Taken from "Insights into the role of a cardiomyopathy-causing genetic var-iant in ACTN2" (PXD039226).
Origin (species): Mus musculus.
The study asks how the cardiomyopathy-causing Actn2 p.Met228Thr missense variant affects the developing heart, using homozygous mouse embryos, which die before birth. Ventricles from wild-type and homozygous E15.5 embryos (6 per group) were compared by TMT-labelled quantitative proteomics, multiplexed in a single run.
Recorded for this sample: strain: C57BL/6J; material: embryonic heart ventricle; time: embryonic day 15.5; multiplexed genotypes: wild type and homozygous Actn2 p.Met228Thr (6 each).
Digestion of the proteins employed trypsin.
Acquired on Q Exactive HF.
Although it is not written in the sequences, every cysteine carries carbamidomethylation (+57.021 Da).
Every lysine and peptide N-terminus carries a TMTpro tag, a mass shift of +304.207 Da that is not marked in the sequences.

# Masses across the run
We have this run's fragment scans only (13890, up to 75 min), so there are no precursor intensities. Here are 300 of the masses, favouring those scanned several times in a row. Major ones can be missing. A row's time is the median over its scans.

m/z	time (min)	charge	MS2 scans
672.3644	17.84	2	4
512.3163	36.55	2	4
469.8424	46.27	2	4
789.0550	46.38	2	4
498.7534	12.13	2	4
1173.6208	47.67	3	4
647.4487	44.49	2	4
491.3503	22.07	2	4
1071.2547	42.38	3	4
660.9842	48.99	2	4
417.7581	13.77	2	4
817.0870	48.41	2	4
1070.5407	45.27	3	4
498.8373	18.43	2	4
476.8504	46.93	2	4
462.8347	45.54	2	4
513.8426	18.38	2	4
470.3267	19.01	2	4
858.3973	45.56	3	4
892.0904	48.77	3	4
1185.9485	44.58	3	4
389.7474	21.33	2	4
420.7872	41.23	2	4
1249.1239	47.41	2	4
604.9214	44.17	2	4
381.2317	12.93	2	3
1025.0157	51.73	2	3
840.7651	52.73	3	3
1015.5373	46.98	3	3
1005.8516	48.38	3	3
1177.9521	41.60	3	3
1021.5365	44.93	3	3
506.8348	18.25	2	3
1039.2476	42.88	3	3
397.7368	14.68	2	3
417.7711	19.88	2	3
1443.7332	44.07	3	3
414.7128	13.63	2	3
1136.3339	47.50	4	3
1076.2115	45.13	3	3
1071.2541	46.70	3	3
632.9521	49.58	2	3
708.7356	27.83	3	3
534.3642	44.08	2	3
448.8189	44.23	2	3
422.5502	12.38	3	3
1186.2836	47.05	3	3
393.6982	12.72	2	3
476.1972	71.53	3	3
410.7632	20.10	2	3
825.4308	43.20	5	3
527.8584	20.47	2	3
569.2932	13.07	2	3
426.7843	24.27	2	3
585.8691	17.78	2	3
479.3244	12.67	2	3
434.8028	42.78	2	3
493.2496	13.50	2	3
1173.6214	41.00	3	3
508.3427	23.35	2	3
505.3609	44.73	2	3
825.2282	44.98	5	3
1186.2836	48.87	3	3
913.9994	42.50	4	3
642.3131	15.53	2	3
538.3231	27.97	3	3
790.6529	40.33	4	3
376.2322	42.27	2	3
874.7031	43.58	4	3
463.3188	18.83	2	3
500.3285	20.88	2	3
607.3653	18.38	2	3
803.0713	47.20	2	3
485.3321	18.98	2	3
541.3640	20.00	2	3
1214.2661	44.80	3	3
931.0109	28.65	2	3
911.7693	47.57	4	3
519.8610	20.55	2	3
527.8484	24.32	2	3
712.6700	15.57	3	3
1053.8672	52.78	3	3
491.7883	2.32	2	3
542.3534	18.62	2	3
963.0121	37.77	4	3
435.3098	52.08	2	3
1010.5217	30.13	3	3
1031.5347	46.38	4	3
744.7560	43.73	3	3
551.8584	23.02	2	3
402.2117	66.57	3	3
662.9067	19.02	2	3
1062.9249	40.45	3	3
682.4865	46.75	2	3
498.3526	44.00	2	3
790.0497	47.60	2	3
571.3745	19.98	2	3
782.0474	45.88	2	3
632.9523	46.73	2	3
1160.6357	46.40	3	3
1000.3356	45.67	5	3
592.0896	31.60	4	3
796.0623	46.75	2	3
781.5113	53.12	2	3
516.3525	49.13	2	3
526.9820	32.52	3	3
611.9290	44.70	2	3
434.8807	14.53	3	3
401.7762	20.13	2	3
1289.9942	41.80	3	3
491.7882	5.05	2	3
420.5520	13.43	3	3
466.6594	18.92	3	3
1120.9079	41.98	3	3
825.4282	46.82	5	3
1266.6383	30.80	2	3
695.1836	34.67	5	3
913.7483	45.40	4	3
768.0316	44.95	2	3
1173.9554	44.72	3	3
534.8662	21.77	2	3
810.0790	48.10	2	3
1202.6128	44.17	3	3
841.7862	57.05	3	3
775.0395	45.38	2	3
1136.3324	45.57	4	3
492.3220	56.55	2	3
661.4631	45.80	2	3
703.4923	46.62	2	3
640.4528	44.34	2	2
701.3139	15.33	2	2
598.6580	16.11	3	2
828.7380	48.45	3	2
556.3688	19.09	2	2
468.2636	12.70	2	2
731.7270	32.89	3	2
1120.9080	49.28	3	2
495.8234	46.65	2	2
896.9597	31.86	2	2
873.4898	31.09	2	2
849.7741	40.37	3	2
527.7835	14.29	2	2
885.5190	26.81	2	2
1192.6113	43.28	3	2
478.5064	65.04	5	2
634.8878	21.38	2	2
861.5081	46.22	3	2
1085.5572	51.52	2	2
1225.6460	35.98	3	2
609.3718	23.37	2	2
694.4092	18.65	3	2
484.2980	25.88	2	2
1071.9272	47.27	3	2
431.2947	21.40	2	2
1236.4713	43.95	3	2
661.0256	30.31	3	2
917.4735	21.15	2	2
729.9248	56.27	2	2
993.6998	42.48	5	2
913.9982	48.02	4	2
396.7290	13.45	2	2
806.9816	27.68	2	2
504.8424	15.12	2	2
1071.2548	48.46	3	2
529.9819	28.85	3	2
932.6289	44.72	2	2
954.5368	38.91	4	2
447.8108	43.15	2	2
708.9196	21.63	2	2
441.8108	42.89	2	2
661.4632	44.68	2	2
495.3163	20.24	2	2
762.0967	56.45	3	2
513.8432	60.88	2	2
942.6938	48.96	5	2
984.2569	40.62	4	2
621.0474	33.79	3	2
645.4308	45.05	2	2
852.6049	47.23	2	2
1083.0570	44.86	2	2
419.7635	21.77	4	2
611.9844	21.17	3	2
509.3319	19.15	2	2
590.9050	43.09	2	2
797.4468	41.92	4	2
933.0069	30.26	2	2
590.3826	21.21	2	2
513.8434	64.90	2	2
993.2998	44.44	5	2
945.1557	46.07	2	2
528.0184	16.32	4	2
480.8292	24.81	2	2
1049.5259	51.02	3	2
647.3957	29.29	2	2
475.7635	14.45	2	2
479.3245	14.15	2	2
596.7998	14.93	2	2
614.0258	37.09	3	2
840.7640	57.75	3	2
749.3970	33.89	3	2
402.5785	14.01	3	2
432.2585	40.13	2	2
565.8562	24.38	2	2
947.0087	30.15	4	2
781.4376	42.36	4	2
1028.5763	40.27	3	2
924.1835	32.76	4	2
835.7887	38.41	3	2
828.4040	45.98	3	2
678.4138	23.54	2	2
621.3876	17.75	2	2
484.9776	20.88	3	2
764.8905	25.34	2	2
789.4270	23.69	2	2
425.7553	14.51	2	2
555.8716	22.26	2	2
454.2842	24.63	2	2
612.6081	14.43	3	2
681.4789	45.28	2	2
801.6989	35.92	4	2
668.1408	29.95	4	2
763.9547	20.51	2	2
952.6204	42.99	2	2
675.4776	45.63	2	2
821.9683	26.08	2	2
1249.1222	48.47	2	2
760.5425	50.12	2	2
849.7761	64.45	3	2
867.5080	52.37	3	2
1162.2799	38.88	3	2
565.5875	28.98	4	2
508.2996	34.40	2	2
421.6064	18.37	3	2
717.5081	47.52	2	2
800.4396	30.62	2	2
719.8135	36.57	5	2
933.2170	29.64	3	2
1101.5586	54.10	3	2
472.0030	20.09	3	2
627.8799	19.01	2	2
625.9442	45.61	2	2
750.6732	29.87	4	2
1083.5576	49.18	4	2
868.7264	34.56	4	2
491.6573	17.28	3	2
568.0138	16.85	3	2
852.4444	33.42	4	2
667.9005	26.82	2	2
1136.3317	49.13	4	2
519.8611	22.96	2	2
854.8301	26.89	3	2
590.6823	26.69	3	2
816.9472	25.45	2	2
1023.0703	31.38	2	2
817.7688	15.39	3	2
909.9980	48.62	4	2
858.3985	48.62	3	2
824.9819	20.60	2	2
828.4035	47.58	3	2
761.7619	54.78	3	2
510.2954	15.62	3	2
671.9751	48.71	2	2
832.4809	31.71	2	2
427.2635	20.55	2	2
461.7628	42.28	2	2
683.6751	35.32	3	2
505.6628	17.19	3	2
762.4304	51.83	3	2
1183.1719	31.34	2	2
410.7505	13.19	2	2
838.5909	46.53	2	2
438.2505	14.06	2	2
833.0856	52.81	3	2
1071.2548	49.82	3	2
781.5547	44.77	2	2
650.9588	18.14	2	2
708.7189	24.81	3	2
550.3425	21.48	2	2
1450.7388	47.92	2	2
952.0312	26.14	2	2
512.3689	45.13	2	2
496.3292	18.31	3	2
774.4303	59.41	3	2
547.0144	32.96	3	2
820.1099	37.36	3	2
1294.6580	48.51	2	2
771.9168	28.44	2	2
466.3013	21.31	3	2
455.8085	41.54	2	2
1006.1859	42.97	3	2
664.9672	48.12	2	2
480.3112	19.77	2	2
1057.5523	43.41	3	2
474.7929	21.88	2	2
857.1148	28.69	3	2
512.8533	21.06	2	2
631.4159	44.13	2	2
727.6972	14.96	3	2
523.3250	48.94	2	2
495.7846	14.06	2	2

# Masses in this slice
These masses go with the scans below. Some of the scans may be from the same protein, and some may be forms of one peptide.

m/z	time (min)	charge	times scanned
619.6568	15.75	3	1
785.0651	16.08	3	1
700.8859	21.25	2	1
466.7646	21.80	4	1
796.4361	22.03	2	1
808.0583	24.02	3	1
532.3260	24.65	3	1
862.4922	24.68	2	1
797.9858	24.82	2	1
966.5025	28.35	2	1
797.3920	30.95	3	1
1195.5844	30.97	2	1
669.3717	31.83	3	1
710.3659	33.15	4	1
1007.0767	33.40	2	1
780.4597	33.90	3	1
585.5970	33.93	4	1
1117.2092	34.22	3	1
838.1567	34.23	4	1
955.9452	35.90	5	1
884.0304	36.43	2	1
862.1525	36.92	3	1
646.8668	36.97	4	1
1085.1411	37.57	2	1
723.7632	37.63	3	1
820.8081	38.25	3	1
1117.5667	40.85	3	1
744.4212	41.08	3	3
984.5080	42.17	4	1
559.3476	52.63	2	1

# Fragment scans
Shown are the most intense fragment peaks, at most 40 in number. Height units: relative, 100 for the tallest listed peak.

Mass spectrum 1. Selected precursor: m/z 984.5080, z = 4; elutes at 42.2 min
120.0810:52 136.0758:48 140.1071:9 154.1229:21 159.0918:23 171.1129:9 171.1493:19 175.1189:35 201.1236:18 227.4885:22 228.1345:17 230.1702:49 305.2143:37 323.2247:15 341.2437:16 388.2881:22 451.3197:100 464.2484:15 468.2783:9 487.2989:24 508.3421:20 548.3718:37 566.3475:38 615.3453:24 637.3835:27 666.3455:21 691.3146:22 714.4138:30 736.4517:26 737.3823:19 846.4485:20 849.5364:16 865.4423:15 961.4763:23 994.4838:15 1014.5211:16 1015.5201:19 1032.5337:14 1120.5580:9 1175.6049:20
Likeliest peptide: YFVSSGSVTVNADSSVQLLAEEAVTLDMLDLGAAR at M+2 [0.80]; YFVSSGSVTVN(deam)ADSSVQLLAEEAVTLDMLDLGAAR at M+1 [0.05]
The extra dalton could be deamidation or an isotope peak.
Protein: ATP synthase F(1) complex subunit delta, mitochondrial (Atp5f1d, Q9D3D9)
Identified fragments (first sequence): 175.1189: y1, 487.2989: y5, 846.4485: y8, 961.4763: y9, 1175.6049: y11, 468.2783: b1, 615.3453: b2, 714.4138: b3, 1032.5337: b7, 1014.5211: b7-H2O, 120.0810: F immonium, 136.0758: Y immonium, 305.2143: whole tag, 1015.5201: b7-H2O isotope

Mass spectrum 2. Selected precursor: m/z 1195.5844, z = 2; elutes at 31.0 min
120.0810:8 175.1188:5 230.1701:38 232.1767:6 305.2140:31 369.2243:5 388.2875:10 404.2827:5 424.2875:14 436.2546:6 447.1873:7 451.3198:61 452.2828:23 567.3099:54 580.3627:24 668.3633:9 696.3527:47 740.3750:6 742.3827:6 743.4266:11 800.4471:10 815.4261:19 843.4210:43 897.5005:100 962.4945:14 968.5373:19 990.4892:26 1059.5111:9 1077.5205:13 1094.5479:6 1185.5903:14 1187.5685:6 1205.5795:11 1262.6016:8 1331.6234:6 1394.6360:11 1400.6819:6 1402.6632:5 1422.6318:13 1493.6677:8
Likeliest peptide: FDEFFSQGCAPGYEK [0.99]
Protein: Serotransferrin (Tf, Q921I1)
Identified fragments: 451.3198: y1, 580.3627: y2, 743.4266: y3, 800.4471: y4, 897.5005: y5, 968.5373: y6, 1185.5903: y8, 1400.6819: y10, 452.2828: b1, 567.3099: b2, 696.3527: b3, 843.4210: b4, 990.4892: b5, 1077.5205: b6, 1205.5795: b7, 1262.6016: b8, 1422.6318: b9, 1493.6677: b10, 1059.5111: b6-H2O, 1187.5685: b7-H2O, 424.2875: a1, 668.3633: a3, 815.4261: a4, 962.4945: a5, 1394.6360: a9, 447.1873: int. PGYE, 120.0810: F immonium, 305.2140: whole tag

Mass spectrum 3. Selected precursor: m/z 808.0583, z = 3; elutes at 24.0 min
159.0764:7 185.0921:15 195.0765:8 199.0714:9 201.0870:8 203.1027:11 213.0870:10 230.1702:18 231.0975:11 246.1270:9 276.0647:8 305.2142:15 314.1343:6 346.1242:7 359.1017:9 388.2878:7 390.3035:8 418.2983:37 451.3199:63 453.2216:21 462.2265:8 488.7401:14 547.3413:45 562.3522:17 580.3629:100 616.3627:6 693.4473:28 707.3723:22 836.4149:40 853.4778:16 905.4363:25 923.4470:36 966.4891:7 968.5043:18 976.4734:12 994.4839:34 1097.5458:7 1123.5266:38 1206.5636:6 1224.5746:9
Likeliest peptide: IECESAETTEDCIEK [0.99]
Protein: Serotransferrin (Tf, Q921I1)
Identified fragments: 451.3199: y1, 580.3629: y2, 693.4473: y3, 853.4778: y4, 968.5043: y5, 1097.5458: y6, 418.2983: b1, 547.3413: b2, 707.3723: b3, 836.4149: b4, 923.4470: b5, 994.4839: b6, 1123.5266: b7, 1224.5746: b8, 562.3522: y2-H2O, 905.4363: b5-H2O, 976.4734: b6-H2O, 1206.5636: b8-H2O, 390.3035: a1, 966.4891: a6, 159.0764: int. SA, 185.0921: int. TT-H2O, 201.0870: int. AE, 203.1027: int. TT, 213.0870: int. ET-H2O, 231.0975: int. ET, 276.0647: int. DC, 346.1242: int. TED, 305.2142: whole tag

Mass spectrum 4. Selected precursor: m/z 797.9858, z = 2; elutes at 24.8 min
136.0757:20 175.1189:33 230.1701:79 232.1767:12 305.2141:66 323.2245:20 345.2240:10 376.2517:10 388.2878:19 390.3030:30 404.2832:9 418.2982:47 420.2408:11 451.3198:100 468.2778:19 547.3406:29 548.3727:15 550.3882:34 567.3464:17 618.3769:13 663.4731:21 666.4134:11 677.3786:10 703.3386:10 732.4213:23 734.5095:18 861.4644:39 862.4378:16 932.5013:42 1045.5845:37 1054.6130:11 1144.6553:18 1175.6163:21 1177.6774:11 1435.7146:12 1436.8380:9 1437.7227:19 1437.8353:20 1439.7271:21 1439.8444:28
Likeliest peptide: IEANEALVK [0.99]
Protein: ATP synthase F(1) complex subunit delta, mitochondrial (Atp5f1d, Q9D3D9)
Identified fragments: 451.3198: y1, 550.3882: y2, 663.4731: y3, 734.5095: y4, 1177.6774: y8, 418.2982: b1, 547.3406: b2, 618.3769: b3, 732.4213: b4, 861.4644: b5, 932.5013: b6, 1045.5845: b7, 1144.6553: b8, 390.3030: a1, 305.2141: whole tag

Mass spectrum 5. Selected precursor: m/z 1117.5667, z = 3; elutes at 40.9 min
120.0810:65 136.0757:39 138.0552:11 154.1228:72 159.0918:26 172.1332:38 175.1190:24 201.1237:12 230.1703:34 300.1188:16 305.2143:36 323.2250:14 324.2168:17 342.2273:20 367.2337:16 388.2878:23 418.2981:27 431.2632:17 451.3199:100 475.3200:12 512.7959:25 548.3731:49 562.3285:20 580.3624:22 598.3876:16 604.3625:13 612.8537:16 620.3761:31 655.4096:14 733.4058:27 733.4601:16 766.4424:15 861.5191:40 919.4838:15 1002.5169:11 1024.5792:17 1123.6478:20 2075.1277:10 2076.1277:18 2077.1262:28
Likeliest peptide: MAILQYVTESMAYMLSANMDQGFK [0.90]
Protein: Very long-chain specific acyl-CoA dehydrogenase, mitochondrial (Acadvl, P50544)
Identified fragments: 451.3199: y1, 598.3876: y2, 655.4096: y3, 620.3761: b3, 733.4601: b4, 861.5191: b5, 1024.5792: b6, 1123.6478: b7, 766.4424: y4-NH3, 120.0810: F immonium, 136.0757: Y immonium, 305.2143: whole tag

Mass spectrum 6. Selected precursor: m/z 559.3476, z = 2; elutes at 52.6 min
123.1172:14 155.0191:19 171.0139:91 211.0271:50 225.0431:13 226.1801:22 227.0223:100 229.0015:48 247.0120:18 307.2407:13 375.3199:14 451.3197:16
Likeliest peptide: not identified

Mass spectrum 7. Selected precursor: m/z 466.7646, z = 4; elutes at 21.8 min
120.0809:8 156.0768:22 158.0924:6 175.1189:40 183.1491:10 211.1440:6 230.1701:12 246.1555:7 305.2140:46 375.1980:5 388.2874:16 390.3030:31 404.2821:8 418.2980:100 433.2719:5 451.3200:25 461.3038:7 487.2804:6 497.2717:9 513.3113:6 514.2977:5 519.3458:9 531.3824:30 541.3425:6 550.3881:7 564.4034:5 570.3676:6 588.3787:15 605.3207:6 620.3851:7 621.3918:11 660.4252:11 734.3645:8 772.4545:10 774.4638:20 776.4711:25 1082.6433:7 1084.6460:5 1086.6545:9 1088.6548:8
Likeliest peptide: LLEACTFHKH [0.99]
Protein: Serotransferrin (Tf, Q921I1)
Identified fragments: 156.0768: y1, 588.3787: y2, 487.2804: y5++, 418.2980: b1, 531.3824: b2, 660.4252: b3, 570.3676: y2-H2O, 390.3030: a1, 120.0809: F immonium, 305.2140: whole tag

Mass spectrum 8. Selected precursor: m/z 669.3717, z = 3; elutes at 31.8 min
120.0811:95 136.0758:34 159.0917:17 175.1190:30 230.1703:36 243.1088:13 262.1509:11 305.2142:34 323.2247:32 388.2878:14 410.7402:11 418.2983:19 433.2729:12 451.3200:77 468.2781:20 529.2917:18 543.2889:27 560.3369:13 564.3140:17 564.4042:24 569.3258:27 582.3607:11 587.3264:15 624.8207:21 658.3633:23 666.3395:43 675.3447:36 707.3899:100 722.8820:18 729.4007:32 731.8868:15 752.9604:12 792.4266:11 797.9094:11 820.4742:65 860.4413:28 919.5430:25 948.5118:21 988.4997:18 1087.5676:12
Likeliest peptide: TATEIVVQMAAANGIGR [0.99]
Protein: Phosphoglucomutase-like protein 5 (Pgm5, Q8BZF8)
Identified fragments: 175.1190: y1, 587.3264: y6, 658.3633: y7, 729.4007: y8, 860.4413: y9, 988.4997: y10, 1087.5676: y11, 707.3899: b4, 820.4742: b5, 919.5430: b6, 560.3369: b3-H2O, 243.1088: int. ANG, 305.2142: whole tag

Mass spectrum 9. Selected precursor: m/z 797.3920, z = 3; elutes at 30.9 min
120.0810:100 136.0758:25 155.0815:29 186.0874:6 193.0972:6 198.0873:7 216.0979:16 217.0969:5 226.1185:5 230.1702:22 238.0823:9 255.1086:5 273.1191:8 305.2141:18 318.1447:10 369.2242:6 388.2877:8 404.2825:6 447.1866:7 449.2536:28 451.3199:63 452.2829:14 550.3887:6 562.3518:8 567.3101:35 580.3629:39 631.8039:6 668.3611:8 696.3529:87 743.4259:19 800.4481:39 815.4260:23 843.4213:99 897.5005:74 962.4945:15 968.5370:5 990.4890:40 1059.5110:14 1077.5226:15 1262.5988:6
The same neutral mass as scan 2, in a different charge state and at about the same time. Shared peaks include scan 2's b6, b8, y1, y2, y3, y4, y5 and y6.
Likeliest peptide: FDEFFSQGCAPGYEK [0.99]
Protein: Serotransferrin (Tf, Q921I1)
Identified fragments: 451.3199: y1, 580.3629: y2, 743.4259: y3, 800.4481: y4, 897.5005: y5, 449.2536: y5++, 968.5370: y6, 452.2829: b1, 567.3101: b2, 696.3529: b3, 843.4213: b4, 990.4890: b5, 1077.5226: b6, 1262.5988: b8, 562.3518: y2-H2O, 1059.5110: b6-H2O, 668.3611: a3, 815.4260: a4, 962.4945: a5, 155.0815: int. PG, 186.0874: int. QG, 198.0873: int. SQ-H2O, 216.0979: int. SQ, 226.1185: int. APG, 255.1086: int. SQG-H2O, 273.1191: int. SQG, 318.1447: int. PGY, 447.1866: int. PGYE, 120.0810: F immonium, 136.0758: Y immonium, 305.2141: whole tag

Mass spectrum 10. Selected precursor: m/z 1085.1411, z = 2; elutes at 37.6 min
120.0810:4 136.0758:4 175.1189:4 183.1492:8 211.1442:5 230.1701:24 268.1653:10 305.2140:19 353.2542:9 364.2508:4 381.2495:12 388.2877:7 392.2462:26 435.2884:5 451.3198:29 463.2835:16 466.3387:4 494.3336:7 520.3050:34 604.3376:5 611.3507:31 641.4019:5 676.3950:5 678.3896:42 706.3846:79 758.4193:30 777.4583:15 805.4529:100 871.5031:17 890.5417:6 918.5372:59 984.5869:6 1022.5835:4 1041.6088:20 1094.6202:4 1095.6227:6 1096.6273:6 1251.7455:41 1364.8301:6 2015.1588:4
Likeliest peptide: SAGWVIPIGLLFCK [0.99]
Protein: Serotransferrin (Tf, Q921I1)
Identified fragments: 451.3198: y1, 611.3507: y2, 758.4193: y3, 871.5031: y4, 984.5869: y5, 1041.6088: y6, 1251.7455: y8, 1364.8301: y9, 392.2462: b1, 463.2835: b2, 520.3050: b3, 706.3846: b4, 805.4529: b5, 918.5372: b6, 364.2508: a1, 435.2884: a2, 678.3896: a4, 777.4583: a5, 890.5417: a6, 183.1492: int. IP-CO, 211.1442: int. IP, 268.1653: int. PIG, 381.2495: int. IPIG, 494.3336: int. PIGLL, 641.4019: int. PIGLLF, 120.0810: F immonium, 305.2140: whole tag

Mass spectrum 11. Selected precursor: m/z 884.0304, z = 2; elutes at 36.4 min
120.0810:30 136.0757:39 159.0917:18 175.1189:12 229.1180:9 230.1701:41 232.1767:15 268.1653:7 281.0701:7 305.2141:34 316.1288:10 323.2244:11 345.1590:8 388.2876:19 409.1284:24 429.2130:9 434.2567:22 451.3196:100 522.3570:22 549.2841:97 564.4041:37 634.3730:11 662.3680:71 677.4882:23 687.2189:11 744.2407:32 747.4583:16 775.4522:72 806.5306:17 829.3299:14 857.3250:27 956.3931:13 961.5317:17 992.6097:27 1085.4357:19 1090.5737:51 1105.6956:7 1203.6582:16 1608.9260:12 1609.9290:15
Likeliest peptide: EDLIWEILK [0.99]
Protein: Serotransferrin (Tf, Q921I1)
Identified fragments: 451.3196: y1, 564.4041: y2, 677.4882: y3, 806.5306: y4, 992.6097: y5, 1105.6956: y6, 434.2567: b1, 549.2841: b2, 662.3680: b3, 775.4522: b4, 961.5317: b5, 1090.5737: b6, 1203.6582: b7, 634.3730: a3, 747.4583: a4, 229.1180: int. DL, 316.1288: int. WE, 429.2130: int. IWE, 159.0917: W immonium, 305.2141: whole tag

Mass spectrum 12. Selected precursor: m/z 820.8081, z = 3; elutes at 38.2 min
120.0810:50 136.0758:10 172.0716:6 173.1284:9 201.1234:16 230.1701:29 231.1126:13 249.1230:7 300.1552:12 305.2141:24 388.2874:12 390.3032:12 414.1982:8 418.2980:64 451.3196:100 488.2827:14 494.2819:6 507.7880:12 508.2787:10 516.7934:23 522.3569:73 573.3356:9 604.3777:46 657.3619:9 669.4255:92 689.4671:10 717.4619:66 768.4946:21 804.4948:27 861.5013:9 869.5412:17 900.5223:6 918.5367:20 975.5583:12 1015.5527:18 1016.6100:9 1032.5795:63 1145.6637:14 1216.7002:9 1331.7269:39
Likeliest peptide: IWISNGGLADIFTVFAK [0.99]
Protein: Very long-chain specific acyl-CoA dehydrogenase, mitochondrial (Acadvl, P50544)
Identified fragments: 451.3196: y1, 522.3569: y2, 669.4255: y3, 768.4946: y4, 869.5412: y5, 1016.6100: y6, 418.2980: b1, 604.3777: b2, 717.4619: b3, 804.4948: b4, 918.5367: b5, 975.5583: b6, 1032.5795: b7, 1145.6637: b8, 1216.7002: b9, 1331.7269: b10, 900.5223: b5-H2O, 1015.5527: b7-NH3, 390.3032: a1, 689.4671: a3, 172.0716: int. NG, 173.1284: int. IS-CO, 201.1234: int. IS, 231.1126: int. FT-H2O, 249.1230: int. FT, 300.1552: int. LAD, 120.0810: F immonium, 305.2141: whole tag

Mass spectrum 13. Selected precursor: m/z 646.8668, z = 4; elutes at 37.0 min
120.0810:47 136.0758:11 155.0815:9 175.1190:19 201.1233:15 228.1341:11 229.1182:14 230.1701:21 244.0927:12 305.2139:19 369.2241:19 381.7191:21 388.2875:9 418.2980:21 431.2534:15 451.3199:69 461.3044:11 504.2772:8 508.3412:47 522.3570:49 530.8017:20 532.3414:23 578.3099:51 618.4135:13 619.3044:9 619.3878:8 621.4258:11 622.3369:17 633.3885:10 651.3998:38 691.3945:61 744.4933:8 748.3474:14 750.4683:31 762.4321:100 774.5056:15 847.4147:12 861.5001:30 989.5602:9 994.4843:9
Likeliest peptide: SGELAVQALDQFATVVEAK [0.99]
Protein: Very long-chain specific acyl-CoA dehydrogenase, mitochondrial (Acadvl, P50544)
Identified fragments: 451.3199: y1, 522.3570: y2, 651.3998: y3, 750.4683: y4, 578.3099: b3, 691.3945: b4, 762.4321: b5, 861.5001: b6, 989.5602: b7, 633.3885: y3-H2O, 431.2534: b2-H2O, 201.1233: int. TV, 228.1341: int. VQ, 229.1182: int. LD, 244.0927: int. DQ, 120.0810: F immonium, 305.2139: whole tag

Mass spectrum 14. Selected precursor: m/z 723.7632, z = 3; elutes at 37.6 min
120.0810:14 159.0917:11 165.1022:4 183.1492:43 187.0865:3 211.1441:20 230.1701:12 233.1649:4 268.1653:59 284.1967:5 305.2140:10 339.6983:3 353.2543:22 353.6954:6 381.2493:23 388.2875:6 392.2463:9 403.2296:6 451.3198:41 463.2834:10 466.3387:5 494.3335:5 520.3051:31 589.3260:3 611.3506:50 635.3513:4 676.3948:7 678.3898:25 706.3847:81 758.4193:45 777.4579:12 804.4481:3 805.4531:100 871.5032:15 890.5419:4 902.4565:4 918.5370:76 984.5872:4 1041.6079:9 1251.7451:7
Same neutral mass as scan 10, at another charge and at about the same time. The peaks in common include that scan's b6, y1, y2, y3, y4, y5, y6 and y8.
Likeliest peptide: SAGWVIPIGLLFCK [0.99]
Protein: Serotransferrin (Tf, Q921I1)
Identified fragments: 451.3198: y1, 611.3506: y2, 758.4193: y3, 871.5032: y4, 984.5872: y5, 1041.6079: y6, 1251.7451: y8, 392.2463: b1, 463.2834: b2, 520.3051: b3, 706.3847: b4, 805.4531: b5, 918.5370: b6, 678.3898: a4, 777.4579: a5, 890.5419: a6, 183.1492: int. IP-CO, 211.1441: int. IP, 268.1653: int. PIG, 284.1967: int. IGL, 381.2493: int. IPIG, 494.3335: int. PIGLL, 120.0810: F immonium, 159.0917: W immonium, 305.2140: whole tag

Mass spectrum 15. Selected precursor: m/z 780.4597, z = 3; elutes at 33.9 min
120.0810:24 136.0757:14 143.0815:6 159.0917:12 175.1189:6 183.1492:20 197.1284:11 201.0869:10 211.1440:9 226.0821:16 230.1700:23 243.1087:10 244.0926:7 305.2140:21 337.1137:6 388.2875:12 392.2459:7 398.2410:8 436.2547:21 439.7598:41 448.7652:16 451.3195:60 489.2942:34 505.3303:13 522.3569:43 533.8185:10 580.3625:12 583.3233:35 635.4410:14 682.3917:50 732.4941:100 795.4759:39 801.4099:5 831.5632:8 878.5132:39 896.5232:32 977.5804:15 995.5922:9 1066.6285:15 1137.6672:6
Likeliest peptide: MFVLTVAAENQVPLAK [0.99]
Protein: Cadherin-2 (Cdh2, P15116)
Identified fragments: 451.3195: y1, 522.3569: y2, 635.4410: y3, 732.4941: y4, 831.5632: y5, 436.2547: b1, 583.3233: b2, 682.3917: b3, 795.4759: b4, 896.5232: b5, 995.5922: b6, 1066.6285: b7, 1137.6672: b8, 505.3303: y2-NH3, 878.5132: b5-H2O, 977.5804: b6-H2O, 143.0815: int. AA, 183.1492: int. PL-CO, 197.1284: int. VP, 201.0869: int. AE, 211.1440: int. PL, 226.0821: int. EN-H2O, 243.1087: int. NQ, 244.0926: int. EN, 120.0810: F immonium, 305.2140: whole tag

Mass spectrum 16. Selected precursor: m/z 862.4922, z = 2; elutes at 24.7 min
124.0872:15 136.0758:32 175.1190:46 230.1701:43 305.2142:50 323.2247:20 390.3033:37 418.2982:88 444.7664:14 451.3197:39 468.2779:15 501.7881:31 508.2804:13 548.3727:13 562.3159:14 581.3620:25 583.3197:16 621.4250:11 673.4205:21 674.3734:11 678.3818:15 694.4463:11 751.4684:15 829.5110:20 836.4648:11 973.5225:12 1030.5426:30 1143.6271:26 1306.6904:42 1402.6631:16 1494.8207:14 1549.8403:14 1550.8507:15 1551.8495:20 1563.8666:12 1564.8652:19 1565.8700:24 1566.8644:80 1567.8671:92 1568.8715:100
Likeliest peptide: LYLGHNYVTAIR [0.99]
Protein: Serotransferrin (Tf, Q921I1)
Identified fragments: 175.1190: y1, 836.4648: y7, 973.5225: y8, 1030.5426: y9, 1143.6271: y10, 1306.6904: y11, 418.2982: b1, 581.3620: b2, 694.4463: b3, 751.4684: b4, 501.7881: b6++, 583.3197: b7++, 674.3734: b9-H2O++, 390.3033: a1, 136.0758: Y immonium, 305.2142: whole tag

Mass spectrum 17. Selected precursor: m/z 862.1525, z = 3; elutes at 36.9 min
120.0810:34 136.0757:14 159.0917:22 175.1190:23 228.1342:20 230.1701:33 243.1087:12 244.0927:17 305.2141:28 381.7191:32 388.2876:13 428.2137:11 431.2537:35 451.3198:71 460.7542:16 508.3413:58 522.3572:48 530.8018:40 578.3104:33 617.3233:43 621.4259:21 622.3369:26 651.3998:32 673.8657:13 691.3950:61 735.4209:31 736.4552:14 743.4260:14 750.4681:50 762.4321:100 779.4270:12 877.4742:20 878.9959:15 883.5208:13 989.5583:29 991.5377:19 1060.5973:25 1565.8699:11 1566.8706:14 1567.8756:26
The same neutral mass as scan 13, at another charge and at about the same time. The peaks in common include scan 13's b3, b4, b5, b7, y1, y2, y3 and y4.
Likeliest peptide: SGELAVQALDQFATVVEAK [0.99]
Protein: Very long-chain specific acyl-CoA dehydrogenase, mitochondrial (Acadvl, P50544)
Identified fragments: 451.3198: y1, 522.3572: y2, 651.3998: y3, 750.4681: y4, 578.3104: b3, 691.3950: b4, 762.4321: b5, 989.5583: b7, 1060.5973: b8, 431.2537: b2-H2O, 228.1342: int. VQ, 244.0927: int. DQ, 428.2137: int. QALD, 120.0810: F immonium, 305.2141: whole tag

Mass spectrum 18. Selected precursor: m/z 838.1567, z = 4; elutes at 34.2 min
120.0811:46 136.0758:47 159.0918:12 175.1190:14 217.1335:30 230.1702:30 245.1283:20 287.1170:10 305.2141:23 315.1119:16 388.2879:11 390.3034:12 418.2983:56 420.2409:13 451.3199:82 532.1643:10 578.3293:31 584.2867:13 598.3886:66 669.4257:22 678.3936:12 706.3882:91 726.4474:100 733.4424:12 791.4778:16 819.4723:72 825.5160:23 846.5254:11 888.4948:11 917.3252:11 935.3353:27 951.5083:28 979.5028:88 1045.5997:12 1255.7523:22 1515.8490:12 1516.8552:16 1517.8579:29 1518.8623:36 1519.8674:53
Likeliest peptide: LCQLCPGCGCSSTQPFFGYVGAFK [0.90]
Protein: Serotransferrin (Tf, Q921I1)
Identified fragments: 451.3199: y1, 598.3886: y2, 669.4257: y3, 726.4474: y4, 825.5160: y5, 1045.5997: y7, 418.2983: b1, 578.3293: b2, 706.3882: b3, 819.4723: b4, 979.5028: b5, 390.3034: a1, 678.3936: a3, 791.4778: a4, 951.5083: a5, 217.1335: int. PF-CO, 245.1283: int. PF, 315.1119: int. CPG, 532.1643: int. PGCGC, 120.0811: F immonium, 136.0758: Y immonium, 305.2141: whole tag

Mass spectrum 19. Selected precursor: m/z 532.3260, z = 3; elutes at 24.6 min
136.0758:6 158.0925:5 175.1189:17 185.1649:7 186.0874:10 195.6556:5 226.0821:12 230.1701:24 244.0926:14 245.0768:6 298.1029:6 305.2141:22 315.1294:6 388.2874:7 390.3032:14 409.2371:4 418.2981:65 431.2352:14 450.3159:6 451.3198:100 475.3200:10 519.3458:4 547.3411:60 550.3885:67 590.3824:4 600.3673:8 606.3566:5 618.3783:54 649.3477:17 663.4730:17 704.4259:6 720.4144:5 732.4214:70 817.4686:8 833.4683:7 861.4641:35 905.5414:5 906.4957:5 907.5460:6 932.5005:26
The same neutral mass as scan 4, at another charge and at about the same time. The peaks in common include that scan's b2, b3, b4, b5, b6, y1, y2 and y3.
Likeliest peptide: IEANEALVK [0.99]
Protein: ATP synthase F(1) complex subunit delta, mitochondrial (Atp5f1d, Q9D3D9)
Identified fragments: 451.3198: y1, 550.3885: y2, 663.4730: y3, 418.2981: b1, 547.3411: b2, 618.3783: b3, 732.4214: b4, 861.4641: b5, 932.5005: b6, 600.3673: b3-H2O, 390.3032: a1, 519.3458: a2, 590.3824: a3, 704.4259: a4, 833.4683: a5, 158.0925: int. AN-CO, 186.0874: int. AN, 226.0821: int. NE-H2O, 244.0926: int. NE, 315.1294: int. EAN, 305.2141: whole tag

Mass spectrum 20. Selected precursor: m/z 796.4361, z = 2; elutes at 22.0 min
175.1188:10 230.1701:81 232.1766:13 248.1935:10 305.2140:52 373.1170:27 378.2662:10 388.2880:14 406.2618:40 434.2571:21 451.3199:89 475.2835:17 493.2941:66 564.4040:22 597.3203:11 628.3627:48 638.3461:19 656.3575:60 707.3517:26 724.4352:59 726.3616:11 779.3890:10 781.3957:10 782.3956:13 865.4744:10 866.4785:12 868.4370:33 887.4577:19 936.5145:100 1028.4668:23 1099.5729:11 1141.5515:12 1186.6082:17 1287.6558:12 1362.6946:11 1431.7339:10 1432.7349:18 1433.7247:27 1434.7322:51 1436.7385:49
Likeliest peptide: TSYPDCIK [0.99]
Protein: Serotransferrin (Tf, Q921I1)
Identified fragments: 451.3199: y1, 564.4040: y2, 724.4352: y3, 936.5145: y5, 1099.5729: y6, 1186.6082: y7, 406.2618: b1, 493.2941: b2, 656.3575: b3, 868.4370: b5, 1028.4668: b6, 1141.5515: b7, 475.2835: b2-H2O, 638.3461: b3-H2O, 378.2662: a1, 628.3627: a3, 373.1170: int. PDC, 305.2140: whole tag

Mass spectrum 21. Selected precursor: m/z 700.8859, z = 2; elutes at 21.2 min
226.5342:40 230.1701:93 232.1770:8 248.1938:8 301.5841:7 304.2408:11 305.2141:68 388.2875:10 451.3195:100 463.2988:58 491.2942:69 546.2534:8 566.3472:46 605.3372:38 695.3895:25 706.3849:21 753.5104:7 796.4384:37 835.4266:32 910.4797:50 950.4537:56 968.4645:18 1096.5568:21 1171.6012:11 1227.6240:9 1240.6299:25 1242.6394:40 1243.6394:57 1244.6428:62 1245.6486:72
Likeliest peptide: WADSADK [0.85]
Protein: Myelin protein zero-like 2 (Mpzl2, F6RG10)
Identified fragments: 451.3195: y1, 566.3472: y2, 910.4797: y6, 491.2942: b1, 835.4266: b5, 950.4537: b6, 463.2988: a1, 305.2141: whole tag

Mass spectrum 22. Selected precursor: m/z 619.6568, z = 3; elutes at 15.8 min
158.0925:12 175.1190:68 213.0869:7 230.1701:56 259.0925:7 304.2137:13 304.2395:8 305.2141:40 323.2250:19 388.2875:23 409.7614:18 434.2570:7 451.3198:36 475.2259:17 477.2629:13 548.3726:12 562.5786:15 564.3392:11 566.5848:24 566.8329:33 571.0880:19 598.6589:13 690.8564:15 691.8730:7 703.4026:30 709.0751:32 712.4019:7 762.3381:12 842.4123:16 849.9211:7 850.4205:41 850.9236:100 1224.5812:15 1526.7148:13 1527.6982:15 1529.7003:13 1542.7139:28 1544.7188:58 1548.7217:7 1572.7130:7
Likeliest peptide: GDKGETGEQGDR [0.90]
Protein: Collagen alpha-1(I) chain (Col1a1, P11087)
Identified fragments: 175.1190: y1, 475.2259: y4, 762.3381: y7, 690.8564: y10++, 477.2629: b2, 691.8730: b8++, 158.0925: y1-NH3, 305.2141: whole tag

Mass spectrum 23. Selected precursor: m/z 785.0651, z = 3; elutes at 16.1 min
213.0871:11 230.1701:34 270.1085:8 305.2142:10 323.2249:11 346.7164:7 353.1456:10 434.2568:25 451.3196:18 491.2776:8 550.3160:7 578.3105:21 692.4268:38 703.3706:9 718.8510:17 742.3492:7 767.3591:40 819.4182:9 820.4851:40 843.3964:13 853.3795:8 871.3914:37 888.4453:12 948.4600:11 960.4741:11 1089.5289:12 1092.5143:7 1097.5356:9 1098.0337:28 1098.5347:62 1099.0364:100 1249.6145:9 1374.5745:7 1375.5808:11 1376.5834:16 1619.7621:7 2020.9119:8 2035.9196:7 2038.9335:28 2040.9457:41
Likeliest peptide: EGSP(ox)GAEGSP(ox)GRDGAP(ox)GAK [0.70]
Protein: Collagen alpha-1(I) chain (Col1a1, P11087), if the peptide is right
Identified fragments: 451.3196: y1, 692.4268: y4, 346.7164: y4++, 820.4851: y6, 703.3706: y12++, 888.4453: y16++, 960.4741: y18++, 434.2568: b1, 491.2776: b2, 578.3105: b3, 819.4182: b6, 948.4600: b7, 1092.5143: b9, 767.3591: b13++, 550.3160: a3, 305.2142: whole tag

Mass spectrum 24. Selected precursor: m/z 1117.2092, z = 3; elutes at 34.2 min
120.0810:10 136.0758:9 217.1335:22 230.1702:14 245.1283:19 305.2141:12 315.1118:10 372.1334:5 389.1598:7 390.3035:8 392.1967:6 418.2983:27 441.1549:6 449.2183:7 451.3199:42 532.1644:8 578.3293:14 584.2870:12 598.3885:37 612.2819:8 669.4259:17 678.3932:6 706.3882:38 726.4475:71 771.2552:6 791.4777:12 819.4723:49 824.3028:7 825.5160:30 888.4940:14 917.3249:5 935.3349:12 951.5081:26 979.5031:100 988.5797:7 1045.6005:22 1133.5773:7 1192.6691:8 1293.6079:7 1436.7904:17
The same neutral mass as scan 18, in a different charge state and at about the same time. Recurring here: that scan's b4, b5, y1, y2, y3, y4, y5 and y7.
Likeliest peptide: LCQLCPGCGCSSTQPFFGYVGAFK [0.99]
Protein: Serotransferrin (Tf, Q921I1)
Identified fragments: 451.3199: y1, 598.3885: y2, 669.4259: y3, 726.4475: y4, 825.5160: y5, 988.5797: y6, 1045.6005: y7, 1192.6691: y8, 1436.7904: y10, 418.2983: b1, 578.3293: b2, 706.3882: b3, 819.4723: b4, 979.5031: b5, 1133.5773: b7, 1293.6079: b8, 390.3035: a1, 678.3932: a3, 791.4777: a4, 951.5081: a5, 217.1335: int. PF-CO, 245.1283: int. PF, 315.1118: int. CPG, 372.1334: int. PGCG, 392.1967: int. PFF, 449.2183: int. PFFG, 532.1644: int. PGCGC, 612.2819: int. PFFGY, 120.0810: F immonium, 136.0758: Y immonium, 305.2141: whole tag

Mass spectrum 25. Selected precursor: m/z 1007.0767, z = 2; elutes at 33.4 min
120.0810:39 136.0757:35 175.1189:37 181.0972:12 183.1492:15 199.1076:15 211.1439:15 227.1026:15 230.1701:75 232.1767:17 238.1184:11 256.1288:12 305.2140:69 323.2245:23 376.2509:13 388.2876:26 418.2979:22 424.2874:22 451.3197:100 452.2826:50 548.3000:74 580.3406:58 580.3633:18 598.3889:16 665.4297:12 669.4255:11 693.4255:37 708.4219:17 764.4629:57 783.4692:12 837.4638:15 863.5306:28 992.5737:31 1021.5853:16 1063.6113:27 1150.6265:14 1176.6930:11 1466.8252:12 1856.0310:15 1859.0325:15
Likeliest peptide: FQLAVEALEQEK [0.99]
Protein: Nestin (Nes, Q6P5H2)
Identified fragments: 451.3197: y1, 580.3633: y2, 708.4219: y3, 837.4638: y4, 1021.5853: y6, 1150.6265: y7, 452.2826: b1, 580.3406: b2, 693.4255: b3, 764.4629: b4, 863.5306: b5, 992.5737: b6, 1063.6113: b7, 1176.6930: b8, 424.2874: a1, 665.4297: a3, 120.0810: F immonium, 305.2140: whole tag

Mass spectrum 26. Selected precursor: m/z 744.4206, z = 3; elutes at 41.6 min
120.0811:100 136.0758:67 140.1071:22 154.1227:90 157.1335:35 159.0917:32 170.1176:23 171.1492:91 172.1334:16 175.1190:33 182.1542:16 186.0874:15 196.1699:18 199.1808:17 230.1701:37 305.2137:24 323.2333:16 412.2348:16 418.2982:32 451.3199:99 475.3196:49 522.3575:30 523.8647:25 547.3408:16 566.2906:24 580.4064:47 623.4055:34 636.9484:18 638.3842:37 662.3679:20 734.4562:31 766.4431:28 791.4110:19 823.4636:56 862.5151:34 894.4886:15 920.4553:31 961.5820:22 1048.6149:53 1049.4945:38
Likeliest peptide: GLYQGFNVSVQGIIIYR [0.98]
Protein: ADP/ATP translocase 2 (Slc25a5, P51881)
Identified fragments: 175.1190: y1, 734.4562: y6, 862.5151: y7, 961.5820: y8, 1048.6149: y9, 475.3196: b2, 638.3842: b3, 766.4431: b4, 823.4636: b5, 120.0811: F immonium, 136.0758: Y immonium, 305.2137: whole tag

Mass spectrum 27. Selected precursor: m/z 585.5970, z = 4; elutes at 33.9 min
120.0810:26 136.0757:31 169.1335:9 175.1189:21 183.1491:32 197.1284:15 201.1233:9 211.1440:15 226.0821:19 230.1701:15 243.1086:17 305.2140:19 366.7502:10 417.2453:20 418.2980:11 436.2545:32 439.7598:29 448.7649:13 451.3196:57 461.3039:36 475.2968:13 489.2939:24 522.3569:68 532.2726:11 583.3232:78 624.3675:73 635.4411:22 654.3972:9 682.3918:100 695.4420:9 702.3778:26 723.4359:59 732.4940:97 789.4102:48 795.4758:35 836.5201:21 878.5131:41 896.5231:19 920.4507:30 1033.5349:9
Same neutral mass as scan 15, at another charge and at about the same time. Recurring here: that scan's b2, b3, b4, b5, y1, y2, y3 and y4.
Likeliest peptide: MFVLTVAAENQVPLAK [0.99]
Protein: Cadherin-2 (Cdh2, P15116)
Identified fragments: 451.3196: y1, 522.3569: y2, 635.4411: y3, 732.4940: y4, 366.7502: y4++, 436.2545: b1, 583.3232: b2, 682.3918: b3, 795.4758: b4, 896.5231: b5, 878.5131: b5-H2O, 654.3972: a3, 169.1335: int. VP-CO, 183.1491: int. PL-CO, 197.1284: int. VP, 201.1233: int. TV, 211.1440: int. PL, 243.1086: int. NQ, 120.0810: F immonium, 305.2140: whole tag

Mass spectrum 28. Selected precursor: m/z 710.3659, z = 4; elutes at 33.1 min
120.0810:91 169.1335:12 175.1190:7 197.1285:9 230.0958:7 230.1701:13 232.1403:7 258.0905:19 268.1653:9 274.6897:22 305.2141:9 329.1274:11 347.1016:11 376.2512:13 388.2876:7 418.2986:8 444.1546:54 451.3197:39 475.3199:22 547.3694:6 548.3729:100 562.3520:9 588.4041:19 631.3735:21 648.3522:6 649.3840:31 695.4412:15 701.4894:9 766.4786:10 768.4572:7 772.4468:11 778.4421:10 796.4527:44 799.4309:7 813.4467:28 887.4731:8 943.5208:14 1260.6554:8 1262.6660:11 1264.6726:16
Likeliest peptide: AVSSFFSGSCVPCADPVAFPK [0.99]
Protein: Serotransferrin (Tf, Q921I1)
Identified fragments: 451.3197: y1, 548.3729: y2, 274.6897: y2++, 695.4412: y3, 766.4786: y4, 376.2512: b1, 475.3199: b2, 562.3520: b3, 649.3840: b4, 796.4527: b5, 943.5208: b6, 631.3735: b4-H2O, 778.4421: b5-H2O, 768.4572: a5, 169.1335: int. VP-CO, 197.1285: int. VP, 230.0958: int. PC-CO, 258.0905: int. PC, 268.1653: int. PVA, 329.1274: int. PCA, 347.1016: int. CAD, 444.1546: int. PCAD, 120.0810: F immonium, 305.2141: whole tag

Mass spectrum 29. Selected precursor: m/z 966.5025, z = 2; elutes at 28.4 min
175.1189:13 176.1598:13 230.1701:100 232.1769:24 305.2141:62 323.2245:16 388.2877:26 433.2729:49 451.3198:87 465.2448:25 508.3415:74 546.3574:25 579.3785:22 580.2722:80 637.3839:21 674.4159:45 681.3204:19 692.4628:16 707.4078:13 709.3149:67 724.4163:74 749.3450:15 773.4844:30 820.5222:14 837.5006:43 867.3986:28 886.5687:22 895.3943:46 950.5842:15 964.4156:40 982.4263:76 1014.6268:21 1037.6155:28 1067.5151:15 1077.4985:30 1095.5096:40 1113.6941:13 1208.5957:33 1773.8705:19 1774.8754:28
Likeliest peptide: CDEWSIISEGK [0.99]
Protein: Serotransferrin (Tf, Q921I1)
Identified fragments: 451.3198: y1, 508.3415: y2, 637.3839: y3, 724.4163: y4, 837.5006: y5, 950.5842: y6, 1037.6155: y7, 465.2448: b1, 580.2722: b2, 709.3149: b3, 895.3943: b4, 982.4263: b5, 1095.5096: b6, 1208.5957: b7, 964.4156: b5-H2O, 1077.4985: b6-H2O, 681.3204: a3, 867.3986: a4, 1067.5151: a6, 305.2141: whole tag

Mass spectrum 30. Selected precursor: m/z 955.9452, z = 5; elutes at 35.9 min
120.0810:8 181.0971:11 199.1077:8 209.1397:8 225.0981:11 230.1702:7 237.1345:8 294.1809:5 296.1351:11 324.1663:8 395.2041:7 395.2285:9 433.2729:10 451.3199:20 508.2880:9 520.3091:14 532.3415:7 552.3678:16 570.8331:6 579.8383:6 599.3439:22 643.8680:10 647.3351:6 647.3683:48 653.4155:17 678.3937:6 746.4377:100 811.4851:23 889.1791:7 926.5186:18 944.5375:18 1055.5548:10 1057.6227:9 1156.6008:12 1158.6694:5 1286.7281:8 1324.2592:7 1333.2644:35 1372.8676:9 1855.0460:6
Likeliest peptide: QVDVPTLTGAFGILASHVPTLQVLRPGLVVVHTEDGTTTK [0.90]
Protein: ATP synthase F(1) complex subunit delta, mitochondrial (Atp5f1d, Q9D3D9)
Identified fragments: 451.3199: y1, 552.3678: y2, 653.4155: y3, 811.4851: y5, 926.5186: y6, 1055.5548: y7, 1156.6008: y8, 647.3351: y9++, 1333.2644: y22++, 889.1791: y22+++, 433.2729: b1, 532.3415: b2, 647.3683: b3, 746.4377: b4, 944.5375: b6, 1057.6227: b7, 1158.6694: b8, 1286.7281: b10, 1324.2592: y22-H2O++, 181.0971: int. PT-H2O, 199.1077: int. PT, 209.1397: int. HV-CO, 225.0981: int. SH, 237.1345: int. HV, 296.1351: int. ASH, 324.1663: int. SHV, 395.2041: int. ASHV, 120.0810: F immonium

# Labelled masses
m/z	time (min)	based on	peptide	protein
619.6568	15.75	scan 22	GDKGETGEQGDR	Col1a1
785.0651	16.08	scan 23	EGSP(ox)GAEGSP(ox)GRDGAP(ox)GAK (uncertain)	Col1a1, if the peptide is right
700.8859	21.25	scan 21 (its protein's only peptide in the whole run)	WADSADK	Mpzl2 (rests on one peptide)
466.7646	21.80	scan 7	LLEACTFHKH	Tf
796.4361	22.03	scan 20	TSYPDCIK	Tf
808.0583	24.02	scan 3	IECESAETTEDCIEK	Tf
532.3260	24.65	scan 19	IEANEALVK	Atp5f1d
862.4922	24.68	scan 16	LYLGHNYVTAIR	Tf
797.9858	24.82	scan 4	IEANEALVK	Atp5f1d
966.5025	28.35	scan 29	CDEWSIISEGK	Tf
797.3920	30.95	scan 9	FDEFFSQGCAPGYEK	Tf
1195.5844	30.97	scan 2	FDEFFSQGCAPGYEK	Tf
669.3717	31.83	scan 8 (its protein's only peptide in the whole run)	TATEIVVQMAAANGIGR	Pgm5 (rests on one peptide)
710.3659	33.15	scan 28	AVSSFFSGSCVPCADPVAFPK	Tf
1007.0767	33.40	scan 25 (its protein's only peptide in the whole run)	FQLAVEALEQEK	Nes (rests on one peptide)
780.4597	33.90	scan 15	MFVLTVAAENQVPLAK	Cdh2
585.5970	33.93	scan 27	MFVLTVAAENQVPLAK	Cdh2
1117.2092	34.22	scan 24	LCQLCPGCGCSSTQPFFGYVGAFK	Tf
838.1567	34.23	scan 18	LCQLCPGCGCSSTQPFFGYVGAFK	Tf
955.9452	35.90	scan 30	QVDVPTLTGAFGILASHVPTLQVLRPGLVVVHTEDGTTTK	Atp5f1d
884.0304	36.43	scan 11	EDLIWEILK	Tf
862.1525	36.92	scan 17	SGELAVQALDQFATVVEAK	Acadvl
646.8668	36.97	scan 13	SGELAVQALDQFATVVEAK	Acadvl
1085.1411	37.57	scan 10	SAGWVIPIGLLFCK	Tf
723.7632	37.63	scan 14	SAGWVIPIGLLFCK	Tf
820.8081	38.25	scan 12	IWISNGGLADIFTVFAK	Acadvl
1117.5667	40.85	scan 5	MAILQYVTESMAYMLSANMDQGFK	Acadvl
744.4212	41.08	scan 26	GLYQGFNVSVQGIIIYR	Slc25a5
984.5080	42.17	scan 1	YFVSSGSVTVNADSSVQLLAEEAVTLDMLDLGAAR at M+2 (uncertain)	Atp5f1d
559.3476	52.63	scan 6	no label	-

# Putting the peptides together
- Scans 1, 4, 19 and 30: 3 peptides of ATP synthase F(1) complex subunit delta, mitochondrial (Atp5f1d, Q9D3D9). These scans cover residues 57-131 and 157-165 of its 168 residues.
- Scans 2, 3, 7, 9, 10, 11, 14, 16, 18, 20, 24, 28 and 29: 10 peptides of Serotransferrin (Tf, Q921I1). These scans cover residues 62-69, 144-157, 168-212, 279-287, 332-343, 373-398, 498-512 and 688-697 of its 697 residues.
- Scans 5, 12, 13 and 17: 3 peptides of Very long-chain specific acyl-CoA dehydrogenase, mitochondrial (Acadvl, P50544). These scans cover residues 249-265, 387-410 and 533-551 of its 656 residues.